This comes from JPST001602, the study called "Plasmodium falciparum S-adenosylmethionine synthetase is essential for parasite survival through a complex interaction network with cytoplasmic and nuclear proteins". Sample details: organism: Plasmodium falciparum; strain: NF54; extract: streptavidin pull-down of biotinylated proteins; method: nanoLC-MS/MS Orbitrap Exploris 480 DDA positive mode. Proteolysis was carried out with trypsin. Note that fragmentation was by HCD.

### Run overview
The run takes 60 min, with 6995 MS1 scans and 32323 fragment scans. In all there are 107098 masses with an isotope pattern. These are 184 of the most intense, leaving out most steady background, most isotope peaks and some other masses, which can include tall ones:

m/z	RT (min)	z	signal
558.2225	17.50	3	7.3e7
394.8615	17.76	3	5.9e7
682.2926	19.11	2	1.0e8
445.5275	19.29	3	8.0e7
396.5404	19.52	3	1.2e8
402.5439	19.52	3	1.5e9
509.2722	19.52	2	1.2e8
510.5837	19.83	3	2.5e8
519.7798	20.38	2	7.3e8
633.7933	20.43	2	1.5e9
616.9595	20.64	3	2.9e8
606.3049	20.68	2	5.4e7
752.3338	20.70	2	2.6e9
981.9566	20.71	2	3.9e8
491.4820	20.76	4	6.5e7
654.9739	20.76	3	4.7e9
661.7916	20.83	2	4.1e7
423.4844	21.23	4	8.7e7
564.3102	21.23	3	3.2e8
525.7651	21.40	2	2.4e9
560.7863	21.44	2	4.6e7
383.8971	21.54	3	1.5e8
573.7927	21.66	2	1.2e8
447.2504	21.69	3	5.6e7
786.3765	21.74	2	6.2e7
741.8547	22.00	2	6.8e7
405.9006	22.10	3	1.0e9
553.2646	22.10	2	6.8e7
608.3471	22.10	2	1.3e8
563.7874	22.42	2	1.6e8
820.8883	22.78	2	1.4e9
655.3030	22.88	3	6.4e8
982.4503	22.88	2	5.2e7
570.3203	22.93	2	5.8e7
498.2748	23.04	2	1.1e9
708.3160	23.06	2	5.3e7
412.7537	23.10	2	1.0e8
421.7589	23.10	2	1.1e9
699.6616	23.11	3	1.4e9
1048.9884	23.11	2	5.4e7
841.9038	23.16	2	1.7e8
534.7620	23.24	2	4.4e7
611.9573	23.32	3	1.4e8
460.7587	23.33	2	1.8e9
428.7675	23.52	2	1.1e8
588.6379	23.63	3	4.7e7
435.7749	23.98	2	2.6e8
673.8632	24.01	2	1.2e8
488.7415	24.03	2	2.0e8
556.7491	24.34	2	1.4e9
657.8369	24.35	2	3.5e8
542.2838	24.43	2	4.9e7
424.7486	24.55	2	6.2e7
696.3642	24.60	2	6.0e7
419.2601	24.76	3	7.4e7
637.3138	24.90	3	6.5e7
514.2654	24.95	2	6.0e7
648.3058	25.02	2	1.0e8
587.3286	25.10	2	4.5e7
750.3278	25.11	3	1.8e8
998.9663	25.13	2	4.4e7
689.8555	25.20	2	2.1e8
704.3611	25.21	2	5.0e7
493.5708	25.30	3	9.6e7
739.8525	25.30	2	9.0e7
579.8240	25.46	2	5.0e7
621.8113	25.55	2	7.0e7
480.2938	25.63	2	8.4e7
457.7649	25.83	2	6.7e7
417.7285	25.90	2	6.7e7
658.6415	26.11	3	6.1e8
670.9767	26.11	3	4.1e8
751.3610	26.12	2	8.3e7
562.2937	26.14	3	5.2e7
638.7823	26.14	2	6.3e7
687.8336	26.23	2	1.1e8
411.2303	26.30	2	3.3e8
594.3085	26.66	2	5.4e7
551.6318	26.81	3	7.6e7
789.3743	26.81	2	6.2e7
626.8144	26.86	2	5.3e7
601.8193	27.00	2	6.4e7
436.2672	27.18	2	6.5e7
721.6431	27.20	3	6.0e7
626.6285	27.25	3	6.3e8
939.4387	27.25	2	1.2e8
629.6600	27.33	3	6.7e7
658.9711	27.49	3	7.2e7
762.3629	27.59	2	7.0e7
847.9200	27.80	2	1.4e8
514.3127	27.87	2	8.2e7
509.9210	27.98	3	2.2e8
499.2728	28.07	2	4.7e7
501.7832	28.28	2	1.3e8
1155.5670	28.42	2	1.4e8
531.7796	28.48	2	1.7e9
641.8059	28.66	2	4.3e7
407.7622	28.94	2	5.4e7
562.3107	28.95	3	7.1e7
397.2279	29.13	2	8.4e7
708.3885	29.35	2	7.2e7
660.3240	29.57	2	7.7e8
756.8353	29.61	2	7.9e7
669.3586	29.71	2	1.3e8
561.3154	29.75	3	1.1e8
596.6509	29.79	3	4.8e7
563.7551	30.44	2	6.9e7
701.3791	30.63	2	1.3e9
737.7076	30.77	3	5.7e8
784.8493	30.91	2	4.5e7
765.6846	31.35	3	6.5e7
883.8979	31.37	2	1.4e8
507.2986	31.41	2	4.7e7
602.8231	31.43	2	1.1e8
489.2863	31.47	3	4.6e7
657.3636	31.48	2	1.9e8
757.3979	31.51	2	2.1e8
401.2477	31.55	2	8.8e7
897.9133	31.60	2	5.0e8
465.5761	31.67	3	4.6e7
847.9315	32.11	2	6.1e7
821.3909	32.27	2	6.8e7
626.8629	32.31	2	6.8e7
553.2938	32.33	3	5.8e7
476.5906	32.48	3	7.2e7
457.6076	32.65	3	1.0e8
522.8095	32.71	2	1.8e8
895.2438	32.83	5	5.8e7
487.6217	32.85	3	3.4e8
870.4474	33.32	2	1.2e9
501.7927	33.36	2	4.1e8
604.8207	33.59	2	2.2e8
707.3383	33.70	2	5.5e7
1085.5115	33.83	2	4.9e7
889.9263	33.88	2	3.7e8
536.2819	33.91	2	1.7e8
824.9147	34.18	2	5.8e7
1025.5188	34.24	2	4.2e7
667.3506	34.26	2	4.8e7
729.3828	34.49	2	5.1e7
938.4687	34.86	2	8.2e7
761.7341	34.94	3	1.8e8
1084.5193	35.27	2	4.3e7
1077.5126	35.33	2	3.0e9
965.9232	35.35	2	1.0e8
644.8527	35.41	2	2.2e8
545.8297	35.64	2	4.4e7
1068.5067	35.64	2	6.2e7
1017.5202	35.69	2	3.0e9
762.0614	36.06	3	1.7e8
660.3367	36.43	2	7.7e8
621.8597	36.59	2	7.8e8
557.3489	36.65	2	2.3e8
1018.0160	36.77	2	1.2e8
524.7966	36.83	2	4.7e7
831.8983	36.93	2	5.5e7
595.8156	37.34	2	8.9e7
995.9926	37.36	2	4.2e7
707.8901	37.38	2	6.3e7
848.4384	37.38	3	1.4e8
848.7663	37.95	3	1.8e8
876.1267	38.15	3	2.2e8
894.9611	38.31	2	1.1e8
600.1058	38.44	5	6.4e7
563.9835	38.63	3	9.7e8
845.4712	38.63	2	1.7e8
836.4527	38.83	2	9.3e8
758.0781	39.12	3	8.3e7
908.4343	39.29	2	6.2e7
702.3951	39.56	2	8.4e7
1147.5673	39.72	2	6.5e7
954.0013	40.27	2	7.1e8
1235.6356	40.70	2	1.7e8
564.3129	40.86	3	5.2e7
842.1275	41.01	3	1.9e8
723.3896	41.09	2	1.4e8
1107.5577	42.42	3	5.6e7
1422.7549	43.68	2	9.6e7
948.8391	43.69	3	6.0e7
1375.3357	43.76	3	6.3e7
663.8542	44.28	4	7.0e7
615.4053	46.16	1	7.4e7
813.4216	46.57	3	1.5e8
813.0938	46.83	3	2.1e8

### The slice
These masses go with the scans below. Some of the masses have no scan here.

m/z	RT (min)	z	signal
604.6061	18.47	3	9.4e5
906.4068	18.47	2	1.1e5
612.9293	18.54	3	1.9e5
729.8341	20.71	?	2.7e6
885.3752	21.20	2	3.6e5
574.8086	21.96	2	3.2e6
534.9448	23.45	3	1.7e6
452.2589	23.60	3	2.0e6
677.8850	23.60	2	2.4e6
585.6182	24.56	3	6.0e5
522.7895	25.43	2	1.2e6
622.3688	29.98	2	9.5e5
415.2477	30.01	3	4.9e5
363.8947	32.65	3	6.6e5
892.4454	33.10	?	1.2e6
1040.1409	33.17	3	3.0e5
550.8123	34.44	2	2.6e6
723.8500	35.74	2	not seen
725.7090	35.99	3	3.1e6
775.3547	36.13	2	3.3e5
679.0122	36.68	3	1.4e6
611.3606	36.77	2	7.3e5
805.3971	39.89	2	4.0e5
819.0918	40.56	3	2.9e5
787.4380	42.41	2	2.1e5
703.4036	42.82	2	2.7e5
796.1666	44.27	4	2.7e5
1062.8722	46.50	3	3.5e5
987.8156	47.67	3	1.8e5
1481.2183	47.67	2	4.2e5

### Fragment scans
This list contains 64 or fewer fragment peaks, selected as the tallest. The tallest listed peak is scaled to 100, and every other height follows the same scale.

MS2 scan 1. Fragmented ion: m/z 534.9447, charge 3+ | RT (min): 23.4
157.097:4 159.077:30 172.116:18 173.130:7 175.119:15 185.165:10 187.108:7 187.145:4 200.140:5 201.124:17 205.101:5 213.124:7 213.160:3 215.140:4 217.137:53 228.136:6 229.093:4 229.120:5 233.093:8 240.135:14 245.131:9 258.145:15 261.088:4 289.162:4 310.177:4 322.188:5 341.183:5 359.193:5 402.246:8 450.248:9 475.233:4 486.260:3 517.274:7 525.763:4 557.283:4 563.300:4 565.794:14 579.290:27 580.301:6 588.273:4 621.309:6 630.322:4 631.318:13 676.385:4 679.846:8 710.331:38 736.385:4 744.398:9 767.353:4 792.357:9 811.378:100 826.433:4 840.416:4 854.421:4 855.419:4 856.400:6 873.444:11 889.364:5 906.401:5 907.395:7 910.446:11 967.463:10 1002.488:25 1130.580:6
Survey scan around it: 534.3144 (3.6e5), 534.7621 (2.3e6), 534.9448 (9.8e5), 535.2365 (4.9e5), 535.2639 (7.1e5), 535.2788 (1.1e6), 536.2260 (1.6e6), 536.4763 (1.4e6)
Shortlist:
1. MIVEKEELNDLNR, probability 99%
Peak annotations:
175.119	y1
217.137	a2
245.131	b2
289.162	y2
402.246	y3
486.260	internal VEKE
517.274	y4
557.283	y9-NH3 2+
565.794	y9 2+
621.309	y10-H2O 2+
630.322	y10 2+
631.318	y5
679.846	y11 2+
736.385	y12 2+
744.398	y6
873.444	y7
1002.488	y8
1130.580	y9
Probably co-isolated: TGVTMEQFR (2+, m/z 534.76): b2 159.077, b3 258.145, y2 322.188, b4 359.193, y3 450.248, y4 579.290, y5 710.331, y6 811.378, y7 910.446, y8 967.463

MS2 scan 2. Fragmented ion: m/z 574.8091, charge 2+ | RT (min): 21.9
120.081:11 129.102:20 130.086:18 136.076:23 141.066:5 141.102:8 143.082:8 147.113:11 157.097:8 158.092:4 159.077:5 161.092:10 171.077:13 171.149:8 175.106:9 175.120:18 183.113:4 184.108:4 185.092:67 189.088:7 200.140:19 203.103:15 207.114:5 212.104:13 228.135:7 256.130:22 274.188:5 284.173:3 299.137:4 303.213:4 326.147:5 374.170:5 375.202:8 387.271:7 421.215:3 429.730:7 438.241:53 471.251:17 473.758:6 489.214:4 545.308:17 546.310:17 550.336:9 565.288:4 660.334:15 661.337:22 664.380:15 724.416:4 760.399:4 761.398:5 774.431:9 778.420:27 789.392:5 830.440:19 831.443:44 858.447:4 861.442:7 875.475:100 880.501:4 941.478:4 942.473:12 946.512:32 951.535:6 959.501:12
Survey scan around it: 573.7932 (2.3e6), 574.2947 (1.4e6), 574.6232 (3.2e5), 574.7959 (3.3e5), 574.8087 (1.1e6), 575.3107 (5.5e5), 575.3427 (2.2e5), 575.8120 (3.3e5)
Shortlist:
1. TTAPNNYLVR, probability 99%
Peak annotations:
136.076	imm Y
158.092	y1-NH3
175.106	a2
175.120	y1
184.108	internal PN-CO
185.092	b2-H2O
203.103	b2
212.104	internal PN
256.130	b3-H2O
274.188	y2
326.147	internal PNN
387.271	y3
429.730	y7-NH3 2+
438.241	y7 2+
473.758	y8 2+
489.214	internal PNNY
550.336	y4
664.380	y5
761.398	y6-NH3
778.420	y6
858.447	y7-NH3
875.475	y7
946.512	y8

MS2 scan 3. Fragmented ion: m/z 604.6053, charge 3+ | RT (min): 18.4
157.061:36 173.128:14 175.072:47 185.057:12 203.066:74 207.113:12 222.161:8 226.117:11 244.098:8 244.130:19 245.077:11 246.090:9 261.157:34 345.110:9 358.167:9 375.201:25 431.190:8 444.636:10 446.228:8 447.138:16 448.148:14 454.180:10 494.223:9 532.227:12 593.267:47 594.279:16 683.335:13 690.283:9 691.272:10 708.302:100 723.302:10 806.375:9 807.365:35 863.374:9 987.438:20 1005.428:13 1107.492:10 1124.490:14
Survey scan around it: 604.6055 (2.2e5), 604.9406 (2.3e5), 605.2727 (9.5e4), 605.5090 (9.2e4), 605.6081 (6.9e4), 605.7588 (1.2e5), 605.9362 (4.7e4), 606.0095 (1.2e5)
Shortlist:
1. SDEDIKDTTVDSMNNK, probability 99%
Peak annotations:
175.072	a2
185.057	b2-H2O
203.066	b2
244.130	y2-NH3
245.077	internal DE
246.090	internal MN
261.157	y2
358.167	y3-NH3
375.201	y3
446.228	internal KDTT
447.138	b4
448.148	internal DSMN
494.223	b9-H2O 2+
593.267	y5
683.335	y12 2+
690.283	y6-H2O
691.272	y6-NH3
708.302	y6
807.365	y7
987.438	b9-H2O
1005.428	b9
1124.490	y10

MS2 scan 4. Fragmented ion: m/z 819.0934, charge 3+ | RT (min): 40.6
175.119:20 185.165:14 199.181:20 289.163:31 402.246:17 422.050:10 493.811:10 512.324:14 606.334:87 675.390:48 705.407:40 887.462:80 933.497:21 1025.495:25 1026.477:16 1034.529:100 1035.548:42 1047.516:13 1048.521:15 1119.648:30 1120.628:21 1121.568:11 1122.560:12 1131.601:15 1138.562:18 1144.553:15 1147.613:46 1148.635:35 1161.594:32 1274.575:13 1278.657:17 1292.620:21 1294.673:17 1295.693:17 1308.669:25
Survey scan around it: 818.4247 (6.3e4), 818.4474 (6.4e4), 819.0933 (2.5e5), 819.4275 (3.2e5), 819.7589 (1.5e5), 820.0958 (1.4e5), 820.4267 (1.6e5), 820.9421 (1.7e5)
Shortlist:
1. RLEIYPDFIFNNNNVGFINR, probability 99%
Peak annotations:
175.119	y1
289.163	y2
402.246	y3
512.324	b4
606.334	y5
675.390	b5
705.407	y6
887.462	b7
933.497	y8
1034.529	b8
1047.516	y9
1048.521	y9 isotope
1144.553	y10-NH3
1147.613	b9
1161.594	y10
1294.673	b10
1308.669	y11

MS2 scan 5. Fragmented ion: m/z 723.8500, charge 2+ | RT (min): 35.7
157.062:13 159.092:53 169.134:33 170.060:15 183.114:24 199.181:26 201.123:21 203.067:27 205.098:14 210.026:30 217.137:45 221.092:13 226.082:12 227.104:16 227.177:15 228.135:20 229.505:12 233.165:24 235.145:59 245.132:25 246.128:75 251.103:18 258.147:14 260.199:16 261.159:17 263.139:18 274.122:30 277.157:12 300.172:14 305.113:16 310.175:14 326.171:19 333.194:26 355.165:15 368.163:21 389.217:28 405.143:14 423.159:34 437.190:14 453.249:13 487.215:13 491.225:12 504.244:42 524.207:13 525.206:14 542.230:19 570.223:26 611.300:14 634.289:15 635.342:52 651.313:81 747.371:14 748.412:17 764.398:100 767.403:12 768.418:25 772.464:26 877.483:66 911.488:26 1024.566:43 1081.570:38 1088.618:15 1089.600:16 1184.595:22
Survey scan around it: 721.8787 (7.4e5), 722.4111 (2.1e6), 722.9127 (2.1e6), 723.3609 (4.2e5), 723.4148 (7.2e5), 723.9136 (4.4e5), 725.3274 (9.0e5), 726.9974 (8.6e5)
Shortlist:
1. SDYGFILFDNQK, probability 99%
Peak annotations:
203.067	b2
258.147	y2-NH3
368.163	internal YGF
389.217	y3
405.143	b4-H2O
487.215	y4-NH3
504.244	y4
542.230	a5
570.223	b5
634.289	y5-NH3
651.313	y5
747.371	y6-NH3
764.398	y6
877.483	y7
1081.570	y9

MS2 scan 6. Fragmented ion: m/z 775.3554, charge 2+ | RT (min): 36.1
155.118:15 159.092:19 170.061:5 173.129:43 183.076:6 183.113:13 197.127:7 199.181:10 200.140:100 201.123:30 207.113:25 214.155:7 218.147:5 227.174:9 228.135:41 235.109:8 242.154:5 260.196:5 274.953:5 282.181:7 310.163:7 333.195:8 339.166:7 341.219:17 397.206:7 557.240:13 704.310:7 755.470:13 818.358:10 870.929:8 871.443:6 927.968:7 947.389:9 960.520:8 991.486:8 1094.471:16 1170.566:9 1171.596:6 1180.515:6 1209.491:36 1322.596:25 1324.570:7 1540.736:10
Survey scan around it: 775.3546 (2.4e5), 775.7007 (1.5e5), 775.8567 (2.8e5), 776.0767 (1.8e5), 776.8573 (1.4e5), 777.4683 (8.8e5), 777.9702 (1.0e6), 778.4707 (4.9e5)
Shortlist:
1. NLLDFENFC(+57.02)SYK, probability 99%
Peak annotations:
199.181	internal LL-CO
200.140	a2
227.174	internal LL
228.135	b2
341.219	b3
397.206	y3
557.240	y4
704.310	y5
818.358	y6
947.389	y7
1094.471	y8
1209.491	y9
1322.596	y10

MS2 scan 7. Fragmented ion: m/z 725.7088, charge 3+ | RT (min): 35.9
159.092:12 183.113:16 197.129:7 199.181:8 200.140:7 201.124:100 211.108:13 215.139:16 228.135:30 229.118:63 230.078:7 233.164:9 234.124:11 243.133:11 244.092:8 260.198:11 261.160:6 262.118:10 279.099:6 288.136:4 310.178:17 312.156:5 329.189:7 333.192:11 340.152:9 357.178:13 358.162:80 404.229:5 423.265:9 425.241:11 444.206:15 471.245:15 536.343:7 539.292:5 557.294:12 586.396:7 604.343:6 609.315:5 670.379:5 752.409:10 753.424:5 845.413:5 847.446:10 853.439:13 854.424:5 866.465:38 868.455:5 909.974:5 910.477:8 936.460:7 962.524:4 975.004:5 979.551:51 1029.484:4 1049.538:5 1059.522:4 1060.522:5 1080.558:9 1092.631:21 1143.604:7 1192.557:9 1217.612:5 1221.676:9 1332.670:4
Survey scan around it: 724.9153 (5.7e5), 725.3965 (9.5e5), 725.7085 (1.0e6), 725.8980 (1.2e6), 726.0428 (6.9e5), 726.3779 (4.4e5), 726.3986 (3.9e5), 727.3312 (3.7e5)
Shortlist:
1. LNELFNLNHSEYDVNLLK, probability 90%
Peak annotations:
200.140	a2
211.108	b2-NH3
228.135	b2
260.198	y2
340.152	b3-NH3
357.178	b3
586.396	y5
609.315	y10 2+
853.439	y14 2+
909.974	y15 2+
910.477	y15 2+ isotope
1080.558	y9
1217.612	y10
Probably co-isolated: DLEIINSELIYK (2+, m/z 725.40): b2 229.118, y2 310.178, b3 358.162, b4 471.245, y4 536.343, y7 866.465, y8 979.551, y9 1092.631, y10 1221.676

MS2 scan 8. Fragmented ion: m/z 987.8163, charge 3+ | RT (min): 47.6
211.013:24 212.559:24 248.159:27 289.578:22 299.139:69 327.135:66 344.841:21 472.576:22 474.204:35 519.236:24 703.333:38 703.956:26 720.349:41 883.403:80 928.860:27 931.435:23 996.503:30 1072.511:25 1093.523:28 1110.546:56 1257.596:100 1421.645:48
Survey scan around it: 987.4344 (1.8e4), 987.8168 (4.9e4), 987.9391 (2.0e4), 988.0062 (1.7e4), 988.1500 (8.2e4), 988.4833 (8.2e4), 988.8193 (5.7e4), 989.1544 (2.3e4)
Shortlist:
1. YYFVGNNLTYADLAVFNLYDDIETK, probability 90%
Peak annotations:
248.159	y2
299.139	a2
327.135	b2
474.204	b3
720.349	y6
883.403	y7
996.503	y8
1072.511	b9
1093.523	y9-NH3
1110.546	y9
1257.596	y10
1421.645	b12

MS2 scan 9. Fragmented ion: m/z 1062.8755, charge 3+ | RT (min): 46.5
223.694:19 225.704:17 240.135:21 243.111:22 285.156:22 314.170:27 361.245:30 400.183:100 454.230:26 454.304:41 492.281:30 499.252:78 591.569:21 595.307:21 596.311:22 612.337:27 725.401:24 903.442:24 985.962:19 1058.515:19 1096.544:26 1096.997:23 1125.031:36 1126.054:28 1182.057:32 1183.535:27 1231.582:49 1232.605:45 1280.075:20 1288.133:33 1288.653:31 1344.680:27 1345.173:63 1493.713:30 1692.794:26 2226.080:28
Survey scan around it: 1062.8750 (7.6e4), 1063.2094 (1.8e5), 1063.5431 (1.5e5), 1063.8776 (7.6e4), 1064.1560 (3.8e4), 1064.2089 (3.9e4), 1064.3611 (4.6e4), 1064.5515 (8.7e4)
Shortlist:
1. ANVDVIIVNGAISDIAQHFC(+57.02)DTNNIMTLK, probability 90%
Peak annotations:
243.111	internal NGA
285.156	b3
314.170	internal VDV
361.245	y3
400.183	b4
492.281	y4
499.252	b5
595.307	b6-NH3
612.337	b6
903.442	y15 2+
1096.544	y19 2+
1125.031	y20 2+
1182.057	y21 2+
1231.582	y22 2+
1288.133	y23 2+
1344.680	y24 2+
1345.173	y24 2+ isotope
1493.713	y12
1692.794	y14

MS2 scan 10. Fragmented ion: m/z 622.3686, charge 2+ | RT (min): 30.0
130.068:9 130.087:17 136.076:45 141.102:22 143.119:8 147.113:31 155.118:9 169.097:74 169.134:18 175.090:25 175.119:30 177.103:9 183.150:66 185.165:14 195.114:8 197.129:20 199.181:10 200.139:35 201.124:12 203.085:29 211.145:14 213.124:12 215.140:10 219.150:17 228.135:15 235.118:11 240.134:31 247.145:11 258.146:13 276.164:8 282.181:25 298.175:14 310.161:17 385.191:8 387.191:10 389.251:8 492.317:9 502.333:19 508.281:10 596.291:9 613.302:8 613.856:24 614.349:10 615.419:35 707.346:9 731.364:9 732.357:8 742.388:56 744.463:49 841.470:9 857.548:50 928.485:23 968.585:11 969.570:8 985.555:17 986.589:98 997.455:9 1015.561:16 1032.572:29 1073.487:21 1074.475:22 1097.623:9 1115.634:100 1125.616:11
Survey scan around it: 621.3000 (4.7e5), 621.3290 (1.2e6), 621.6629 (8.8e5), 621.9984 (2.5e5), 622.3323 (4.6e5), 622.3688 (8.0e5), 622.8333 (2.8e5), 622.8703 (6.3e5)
Shortlist:
1. KEELELLITR, probability 99%
Peak annotations:
175.119	y1
240.134	b2-H2O
258.146	b2
276.164	y2
387.191	b3
389.251	y3
502.333	y4
613.856	prec-NH3 2+
615.419	y5
742.388	b6
744.463	y6
857.548	y7
969.570	y8-NH3
986.589	y8
1097.623	y9-H2O
1115.634	y9

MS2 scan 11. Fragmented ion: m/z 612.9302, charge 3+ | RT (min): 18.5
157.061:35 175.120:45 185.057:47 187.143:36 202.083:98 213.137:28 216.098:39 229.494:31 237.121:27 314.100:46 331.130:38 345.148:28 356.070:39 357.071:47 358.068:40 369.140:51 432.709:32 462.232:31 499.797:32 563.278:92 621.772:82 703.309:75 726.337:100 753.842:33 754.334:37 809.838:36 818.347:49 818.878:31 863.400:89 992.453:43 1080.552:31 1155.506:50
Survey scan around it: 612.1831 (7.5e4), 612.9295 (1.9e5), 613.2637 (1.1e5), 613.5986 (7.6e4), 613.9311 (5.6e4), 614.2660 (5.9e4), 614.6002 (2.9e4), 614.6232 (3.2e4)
Shortlist:
1. SNETYSYEHYTGTER, probability 99%
Peak annotations:
175.120	y1
185.057	b2-NH3
202.083	b2
314.100	b3-NH3
331.130	b3
462.232	y4
563.278	y5
621.772	y10 2+
703.309	y11 2+
726.337	y6
753.842	y12 2+
809.838	y13-NH3 2+
818.347	y13 2+
863.400	y7
992.453	y8
1155.506	y9

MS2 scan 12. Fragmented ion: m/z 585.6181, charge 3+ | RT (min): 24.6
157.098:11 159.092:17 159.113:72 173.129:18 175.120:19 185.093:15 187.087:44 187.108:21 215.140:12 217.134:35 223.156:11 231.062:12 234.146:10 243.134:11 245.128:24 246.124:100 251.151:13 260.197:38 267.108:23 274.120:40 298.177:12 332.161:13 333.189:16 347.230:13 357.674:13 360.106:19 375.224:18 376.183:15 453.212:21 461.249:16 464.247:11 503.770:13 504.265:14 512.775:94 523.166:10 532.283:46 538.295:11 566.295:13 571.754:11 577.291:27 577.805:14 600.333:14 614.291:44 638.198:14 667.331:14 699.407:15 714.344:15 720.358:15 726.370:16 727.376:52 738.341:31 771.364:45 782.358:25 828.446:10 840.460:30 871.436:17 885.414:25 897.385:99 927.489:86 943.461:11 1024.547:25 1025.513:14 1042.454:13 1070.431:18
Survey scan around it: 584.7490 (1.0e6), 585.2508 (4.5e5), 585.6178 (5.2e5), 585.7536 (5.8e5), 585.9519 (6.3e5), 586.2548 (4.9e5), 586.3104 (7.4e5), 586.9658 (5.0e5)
Shortlist:
1. SVEHLGDFVGHDDSIK, probability 99%
Peak annotations:
159.113	a2
187.108	b2
260.197	y2
347.230	y3
357.674	y6 2+
453.212	b4
566.295	b5
577.291	y5
714.344	y6
720.358	y13 2+
738.341	b7
771.364	y7
885.414	b8

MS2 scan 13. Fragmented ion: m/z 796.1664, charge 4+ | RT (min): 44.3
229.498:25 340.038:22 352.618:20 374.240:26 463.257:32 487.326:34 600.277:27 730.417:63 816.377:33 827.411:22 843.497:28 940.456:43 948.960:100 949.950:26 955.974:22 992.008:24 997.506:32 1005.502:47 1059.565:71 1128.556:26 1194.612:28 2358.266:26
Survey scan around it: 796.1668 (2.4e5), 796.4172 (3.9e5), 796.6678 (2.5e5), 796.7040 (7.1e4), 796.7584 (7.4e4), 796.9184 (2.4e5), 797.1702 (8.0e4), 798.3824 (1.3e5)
Shortlist:
1. EKDSEINIGVGEFHINNIISELNEINIK, probability 90%
Peak annotations:
374.240	y3
487.326	y4
730.417	y6
816.377	b7
843.497	y7
940.456	b17-NH3 2+
948.960	b17 2+
1005.502	b18 2+
1059.565	y9

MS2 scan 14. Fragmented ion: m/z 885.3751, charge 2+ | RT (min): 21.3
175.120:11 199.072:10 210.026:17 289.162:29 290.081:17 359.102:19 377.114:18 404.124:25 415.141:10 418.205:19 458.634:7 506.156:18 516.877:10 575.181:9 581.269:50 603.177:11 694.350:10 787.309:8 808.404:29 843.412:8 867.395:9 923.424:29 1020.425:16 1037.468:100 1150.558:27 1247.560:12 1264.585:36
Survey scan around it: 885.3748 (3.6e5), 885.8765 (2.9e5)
Shortlist:
1. DTC(+57.02)ENINDNIYENR, probability 99%
Peak annotations:
175.120	y1
199.072	b2-H2O
289.162	y2
290.081	internal C(+57.02)E
359.102	b3-H2O
377.114	b3
404.124	internal C(+57.02)EN
418.205	y3
506.156	b4
581.269	y4
603.177	b5-NH3
694.350	y5
808.404	y6
923.424	y7
1020.425	y8-NH3
1037.468	y8
1150.558	y9
1247.560	y10-NH3
1264.585	y10

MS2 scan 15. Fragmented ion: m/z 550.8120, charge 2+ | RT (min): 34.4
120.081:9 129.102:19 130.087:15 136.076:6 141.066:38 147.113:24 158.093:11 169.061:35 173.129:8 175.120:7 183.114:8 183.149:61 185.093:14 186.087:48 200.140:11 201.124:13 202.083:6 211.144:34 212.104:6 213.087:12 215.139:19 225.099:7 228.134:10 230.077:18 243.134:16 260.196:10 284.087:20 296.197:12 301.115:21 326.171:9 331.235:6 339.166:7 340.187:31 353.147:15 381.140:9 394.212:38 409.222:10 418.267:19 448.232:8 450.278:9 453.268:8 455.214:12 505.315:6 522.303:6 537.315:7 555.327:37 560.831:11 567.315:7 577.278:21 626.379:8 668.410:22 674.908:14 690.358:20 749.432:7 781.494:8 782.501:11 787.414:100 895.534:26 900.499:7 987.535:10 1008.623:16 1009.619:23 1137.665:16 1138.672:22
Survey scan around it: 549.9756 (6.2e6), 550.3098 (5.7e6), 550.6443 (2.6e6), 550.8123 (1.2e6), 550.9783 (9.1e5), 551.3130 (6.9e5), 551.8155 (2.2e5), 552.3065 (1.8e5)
Shortlist:
1. LSLPLEIC(+57.02)R, probability 99%
Peak annotations:
158.093	y1-NH3
173.129	a2
175.120	y1
183.114	b2-H2O
201.124	b2
296.197	b3-H2O
340.187	internal PLE
394.212	y6 2+
448.232	y3
577.278	y4
690.358	y5
787.414	y6
900.499	y7
987.535	y8

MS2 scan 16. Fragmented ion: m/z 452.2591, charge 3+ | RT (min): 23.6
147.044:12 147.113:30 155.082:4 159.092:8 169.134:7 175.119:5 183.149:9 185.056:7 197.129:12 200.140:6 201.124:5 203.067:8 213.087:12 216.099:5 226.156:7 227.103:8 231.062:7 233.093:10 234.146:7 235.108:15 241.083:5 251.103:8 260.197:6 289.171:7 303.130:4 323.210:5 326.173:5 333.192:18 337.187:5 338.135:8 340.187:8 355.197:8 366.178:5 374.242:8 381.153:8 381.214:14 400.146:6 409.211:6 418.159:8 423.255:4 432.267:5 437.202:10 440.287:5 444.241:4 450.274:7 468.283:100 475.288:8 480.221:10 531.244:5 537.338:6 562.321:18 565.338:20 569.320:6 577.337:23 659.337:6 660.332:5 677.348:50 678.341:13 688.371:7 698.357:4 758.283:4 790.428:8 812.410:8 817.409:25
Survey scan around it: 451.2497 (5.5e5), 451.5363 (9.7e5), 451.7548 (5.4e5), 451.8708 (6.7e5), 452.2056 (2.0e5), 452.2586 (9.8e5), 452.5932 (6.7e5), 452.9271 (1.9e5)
Shortlist:
1. KPEIPIDSTNIK, probability 99%
Peak annotations:
147.113	y1
185.056	internal DS-H2O
203.067	internal DS
216.099	internal TN
226.156	b2
227.103	internal PE
260.197	y2
303.130	internal STN
326.173	internal PID
337.187	b3-H2O
340.187	internal PEI
355.197	b3
374.242	y3
418.159	internal DSTN
440.287	a4
444.241	y8 2+
450.274	b4-H2O
468.283	b4
475.288	y4
537.338	a5
562.321	y5
565.338	b5
659.337	y6-H2O
677.348	y6
790.428	y7

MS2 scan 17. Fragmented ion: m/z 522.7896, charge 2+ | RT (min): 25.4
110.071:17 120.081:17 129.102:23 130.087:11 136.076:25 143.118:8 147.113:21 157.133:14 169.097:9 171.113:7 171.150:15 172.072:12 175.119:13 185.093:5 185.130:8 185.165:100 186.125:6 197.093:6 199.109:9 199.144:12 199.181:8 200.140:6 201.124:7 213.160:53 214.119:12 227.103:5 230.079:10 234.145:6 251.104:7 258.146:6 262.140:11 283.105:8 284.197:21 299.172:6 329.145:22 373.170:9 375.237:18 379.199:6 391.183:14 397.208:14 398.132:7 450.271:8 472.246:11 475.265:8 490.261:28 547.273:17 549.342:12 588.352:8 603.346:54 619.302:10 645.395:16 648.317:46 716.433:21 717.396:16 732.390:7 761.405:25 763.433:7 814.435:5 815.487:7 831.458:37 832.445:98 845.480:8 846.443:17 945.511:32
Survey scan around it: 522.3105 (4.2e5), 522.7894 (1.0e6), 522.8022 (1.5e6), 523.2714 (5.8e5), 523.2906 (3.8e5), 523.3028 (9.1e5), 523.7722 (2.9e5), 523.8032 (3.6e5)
Shortlist:
1. VNDIIDVTR, probability 99%
Peak annotations:
175.119	y1
186.125	a2
197.093	b2-NH3
214.119	b2
329.145	b3
375.237	y3
472.246	y4-H2O
490.261	y4
603.346	y5
716.433	y6
814.435	y7-NH3
831.458	y7
945.511	y8
Probably co-isolated: VLAITGVEDK (2+, m/z 522.80): y1 147.113, b2 213.160, y2 262.140, b3 284.197, y3 391.183, y5 547.273, y6 648.317, y7 761.405, y8 832.445

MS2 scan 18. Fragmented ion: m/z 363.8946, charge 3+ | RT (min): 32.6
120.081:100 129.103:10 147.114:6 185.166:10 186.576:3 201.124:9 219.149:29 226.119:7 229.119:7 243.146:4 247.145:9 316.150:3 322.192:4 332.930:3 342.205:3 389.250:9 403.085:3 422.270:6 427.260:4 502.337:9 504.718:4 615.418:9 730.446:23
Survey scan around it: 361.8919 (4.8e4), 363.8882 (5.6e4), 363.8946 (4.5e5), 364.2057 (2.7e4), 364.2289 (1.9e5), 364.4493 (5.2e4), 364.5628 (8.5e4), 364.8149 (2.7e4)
Shortlist:
1. FVLDLLNKK, probability 90%
2. FVLDIINKK, probability 5%
The I/L forms fit the peaks equally well.
Peak annotations for the leading candidate:
120.081	imm F
129.103	y1-H2O
147.114	y1
201.124	internal LD-CO
219.149	a2
229.119	internal LD
243.146	internal NK
247.145	b2
342.205	internal LDL
389.250	y3
422.270	y7 2+
502.337	y4
615.418	y5
730.446	y6

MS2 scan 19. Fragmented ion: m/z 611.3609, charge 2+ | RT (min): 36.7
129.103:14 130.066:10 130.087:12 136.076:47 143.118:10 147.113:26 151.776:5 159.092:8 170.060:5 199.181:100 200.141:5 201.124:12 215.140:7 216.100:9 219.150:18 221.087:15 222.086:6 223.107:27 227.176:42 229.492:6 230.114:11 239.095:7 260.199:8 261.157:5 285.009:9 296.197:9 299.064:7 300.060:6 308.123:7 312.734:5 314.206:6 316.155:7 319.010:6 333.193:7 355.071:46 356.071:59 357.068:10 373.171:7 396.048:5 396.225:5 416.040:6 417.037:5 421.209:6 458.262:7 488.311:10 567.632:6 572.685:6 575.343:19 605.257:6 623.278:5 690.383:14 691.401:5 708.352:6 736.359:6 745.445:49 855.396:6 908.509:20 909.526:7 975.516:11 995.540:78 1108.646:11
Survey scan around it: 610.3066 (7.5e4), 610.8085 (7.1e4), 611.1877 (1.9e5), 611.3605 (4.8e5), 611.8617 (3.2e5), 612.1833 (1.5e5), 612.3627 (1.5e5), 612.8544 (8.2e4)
Shortlist:
1. LLSYGISDILK, probability 99%
Peak annotations:
129.103	y1-H2O
130.087	y1-NH3
136.076	imm Y
147.113	y1
199.181	a2
201.124	internal LS
227.176	b2
260.199	y2
296.197	b3-H2O
308.123	internal SYG
314.206	b3
373.171	internal GISD
421.209	internal LSYG
488.311	y4
575.343	y5
745.445	y7
908.509	y8
995.540	y9
1108.646	y10

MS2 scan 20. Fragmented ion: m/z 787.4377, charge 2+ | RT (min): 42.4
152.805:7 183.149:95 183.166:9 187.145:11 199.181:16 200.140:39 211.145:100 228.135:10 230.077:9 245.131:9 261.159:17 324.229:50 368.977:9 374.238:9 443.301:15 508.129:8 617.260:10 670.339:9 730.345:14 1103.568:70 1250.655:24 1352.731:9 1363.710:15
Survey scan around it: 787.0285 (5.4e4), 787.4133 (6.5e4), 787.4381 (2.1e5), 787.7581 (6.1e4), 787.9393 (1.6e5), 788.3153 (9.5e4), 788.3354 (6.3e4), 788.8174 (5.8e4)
Shortlist:
1. PILFPFNEELLNK, probability 90%
Peak annotations:
183.149	a2
200.140	internal LN-CO
211.145	b2
228.135	internal LN
245.131	internal FP
261.159	y2
324.229	b3
374.238	y3
617.260	internal PFNEE
730.345	internal PFNEEL
1103.568	y9
1250.655	y10
1363.710	y11

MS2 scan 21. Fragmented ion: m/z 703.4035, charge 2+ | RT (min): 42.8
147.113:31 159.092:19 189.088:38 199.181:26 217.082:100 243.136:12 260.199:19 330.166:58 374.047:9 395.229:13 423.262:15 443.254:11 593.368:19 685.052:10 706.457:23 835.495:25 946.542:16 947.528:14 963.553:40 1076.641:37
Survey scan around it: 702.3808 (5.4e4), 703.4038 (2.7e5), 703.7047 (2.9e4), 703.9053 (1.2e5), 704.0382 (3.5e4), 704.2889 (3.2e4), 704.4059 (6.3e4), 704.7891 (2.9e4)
Shortlist:
1. SELLQELGLYLK, probability 99%
Peak annotations:
147.113	y1
189.088	a2
217.082	b2
243.136	internal EL
260.199	y2
330.166	b3
423.262	y3
443.254	b4
593.368	y5
706.457	y6
835.495	y7
963.553	y8
1076.641	y9

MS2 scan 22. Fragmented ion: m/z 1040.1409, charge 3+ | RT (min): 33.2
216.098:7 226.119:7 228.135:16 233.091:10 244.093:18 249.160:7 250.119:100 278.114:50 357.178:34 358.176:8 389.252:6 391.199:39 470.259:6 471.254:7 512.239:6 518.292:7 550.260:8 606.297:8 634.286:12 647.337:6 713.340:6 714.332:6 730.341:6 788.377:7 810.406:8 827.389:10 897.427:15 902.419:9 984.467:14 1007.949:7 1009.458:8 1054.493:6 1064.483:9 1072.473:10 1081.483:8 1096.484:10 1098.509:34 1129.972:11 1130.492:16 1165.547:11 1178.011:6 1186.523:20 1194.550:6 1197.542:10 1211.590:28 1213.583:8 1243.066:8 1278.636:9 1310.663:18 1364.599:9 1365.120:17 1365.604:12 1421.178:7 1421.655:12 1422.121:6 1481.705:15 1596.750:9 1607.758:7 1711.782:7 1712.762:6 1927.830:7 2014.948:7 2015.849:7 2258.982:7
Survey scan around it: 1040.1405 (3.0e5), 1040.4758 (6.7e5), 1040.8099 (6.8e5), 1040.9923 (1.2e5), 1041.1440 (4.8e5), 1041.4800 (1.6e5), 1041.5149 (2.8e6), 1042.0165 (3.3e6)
Shortlist:
1. NYINEILDESSEDDGNVINSSYEENKK, probability 99%
Peak annotations:
216.098	internal NE-CO
228.135	internal IN
244.093	internal NE
250.119	a2
278.114	b2
357.178	internal INE
389.252	y3
391.199	b3
470.259	internal INEI
518.292	y4
606.297	y10 2+
634.286	b5
647.337	y5
730.341	b6-NH3
810.406	y6
897.427	y7
984.467	y8
1007.949	y18 2+
1072.473	y19 2+
1081.483	y9-NH3
1098.509	y9
1129.972	y20 2+
1178.011	y21-NH3 2+
1186.523	y21 2+
1194.550	y10-NH3
1211.590	y10
1243.066	y22 2+
1310.663	y11
1364.599	y24 2+
1596.750	y14
1711.782	y15
1927.830	y17
2258.982	y20

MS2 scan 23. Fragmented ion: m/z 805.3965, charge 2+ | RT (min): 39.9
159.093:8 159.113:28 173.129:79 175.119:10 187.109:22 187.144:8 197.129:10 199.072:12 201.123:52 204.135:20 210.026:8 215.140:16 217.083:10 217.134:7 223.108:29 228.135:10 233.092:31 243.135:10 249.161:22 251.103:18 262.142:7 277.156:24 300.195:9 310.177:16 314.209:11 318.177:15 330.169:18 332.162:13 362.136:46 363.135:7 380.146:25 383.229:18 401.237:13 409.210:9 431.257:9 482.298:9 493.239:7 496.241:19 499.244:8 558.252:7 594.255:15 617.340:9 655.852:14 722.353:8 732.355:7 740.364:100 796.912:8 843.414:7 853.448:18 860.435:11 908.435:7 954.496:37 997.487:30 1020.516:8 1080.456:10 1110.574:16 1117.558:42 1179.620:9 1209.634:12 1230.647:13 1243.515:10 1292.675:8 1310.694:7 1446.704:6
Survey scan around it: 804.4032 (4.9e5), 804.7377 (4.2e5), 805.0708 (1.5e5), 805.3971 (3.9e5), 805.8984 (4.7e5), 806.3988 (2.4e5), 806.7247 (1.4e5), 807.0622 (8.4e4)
Shortlist:
1. YSELYTLPFSFDK, probability 99%
Peak annotations:
223.108	a2
233.092	b2-H2O
251.103	b2
262.142	y2
330.169	internal SEL
332.162	internal PFS
362.136	b3-H2O
380.146	b3
409.210	y3
496.241	y4
594.255	internal PFSFD
722.353	y6-H2O
740.364	y6
853.448	y7
954.496	y8
1117.558	y9
1230.647	y10

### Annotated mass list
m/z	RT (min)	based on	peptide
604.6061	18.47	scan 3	SDEDIKDTTVDSMNNK
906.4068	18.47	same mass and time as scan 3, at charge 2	SDEDIKDTTVDSMNNK
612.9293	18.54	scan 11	SNETYSYEHYTGTER
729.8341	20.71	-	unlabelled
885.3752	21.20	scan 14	DTC(+57.02)ENINDNIYENR
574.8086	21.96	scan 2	TTAPNNYLVR
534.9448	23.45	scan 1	MIVEKEELNDLNR
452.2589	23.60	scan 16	KPEIPIDSTNIK
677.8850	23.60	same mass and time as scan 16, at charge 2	KPEIPIDSTNIK
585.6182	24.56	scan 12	SVEHLGDFVGHDDSIK
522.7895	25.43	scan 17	VNDIIDVTR
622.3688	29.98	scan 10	KEELELLITR
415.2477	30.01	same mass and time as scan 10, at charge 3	KEELELLITR
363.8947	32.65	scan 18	FVLDLLNKK
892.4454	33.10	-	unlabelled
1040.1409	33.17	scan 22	NYINEILDESSEDDGNVINSSYEENKK
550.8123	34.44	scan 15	LSLPLEIC(+57.02)R
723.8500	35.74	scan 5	SDYGFILFDNQK
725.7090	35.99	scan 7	LNELFNLNHSEYDVNLLK
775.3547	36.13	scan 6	NLLDFENFC(+57.02)SYK
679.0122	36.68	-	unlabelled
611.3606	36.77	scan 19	LLSYGISDILK
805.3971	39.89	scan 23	YSELYTLPFSFDK
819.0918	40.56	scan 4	RLEIYPDFIFNNNNVGFINR
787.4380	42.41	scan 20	PILFPFNEELLNK
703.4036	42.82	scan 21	SELLQELGLYLK
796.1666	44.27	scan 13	EKDSEINIGVGEFHINNIISELNEINIK
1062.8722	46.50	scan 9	ANVDVIIVNGAISDIAQHFC(+57.02)DTNNIMTLK
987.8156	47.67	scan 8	YYFVGNNLTYADLAVFNLYDDIETK
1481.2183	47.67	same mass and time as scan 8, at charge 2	YYFVGNNLTYADLAVFNLYDDIETK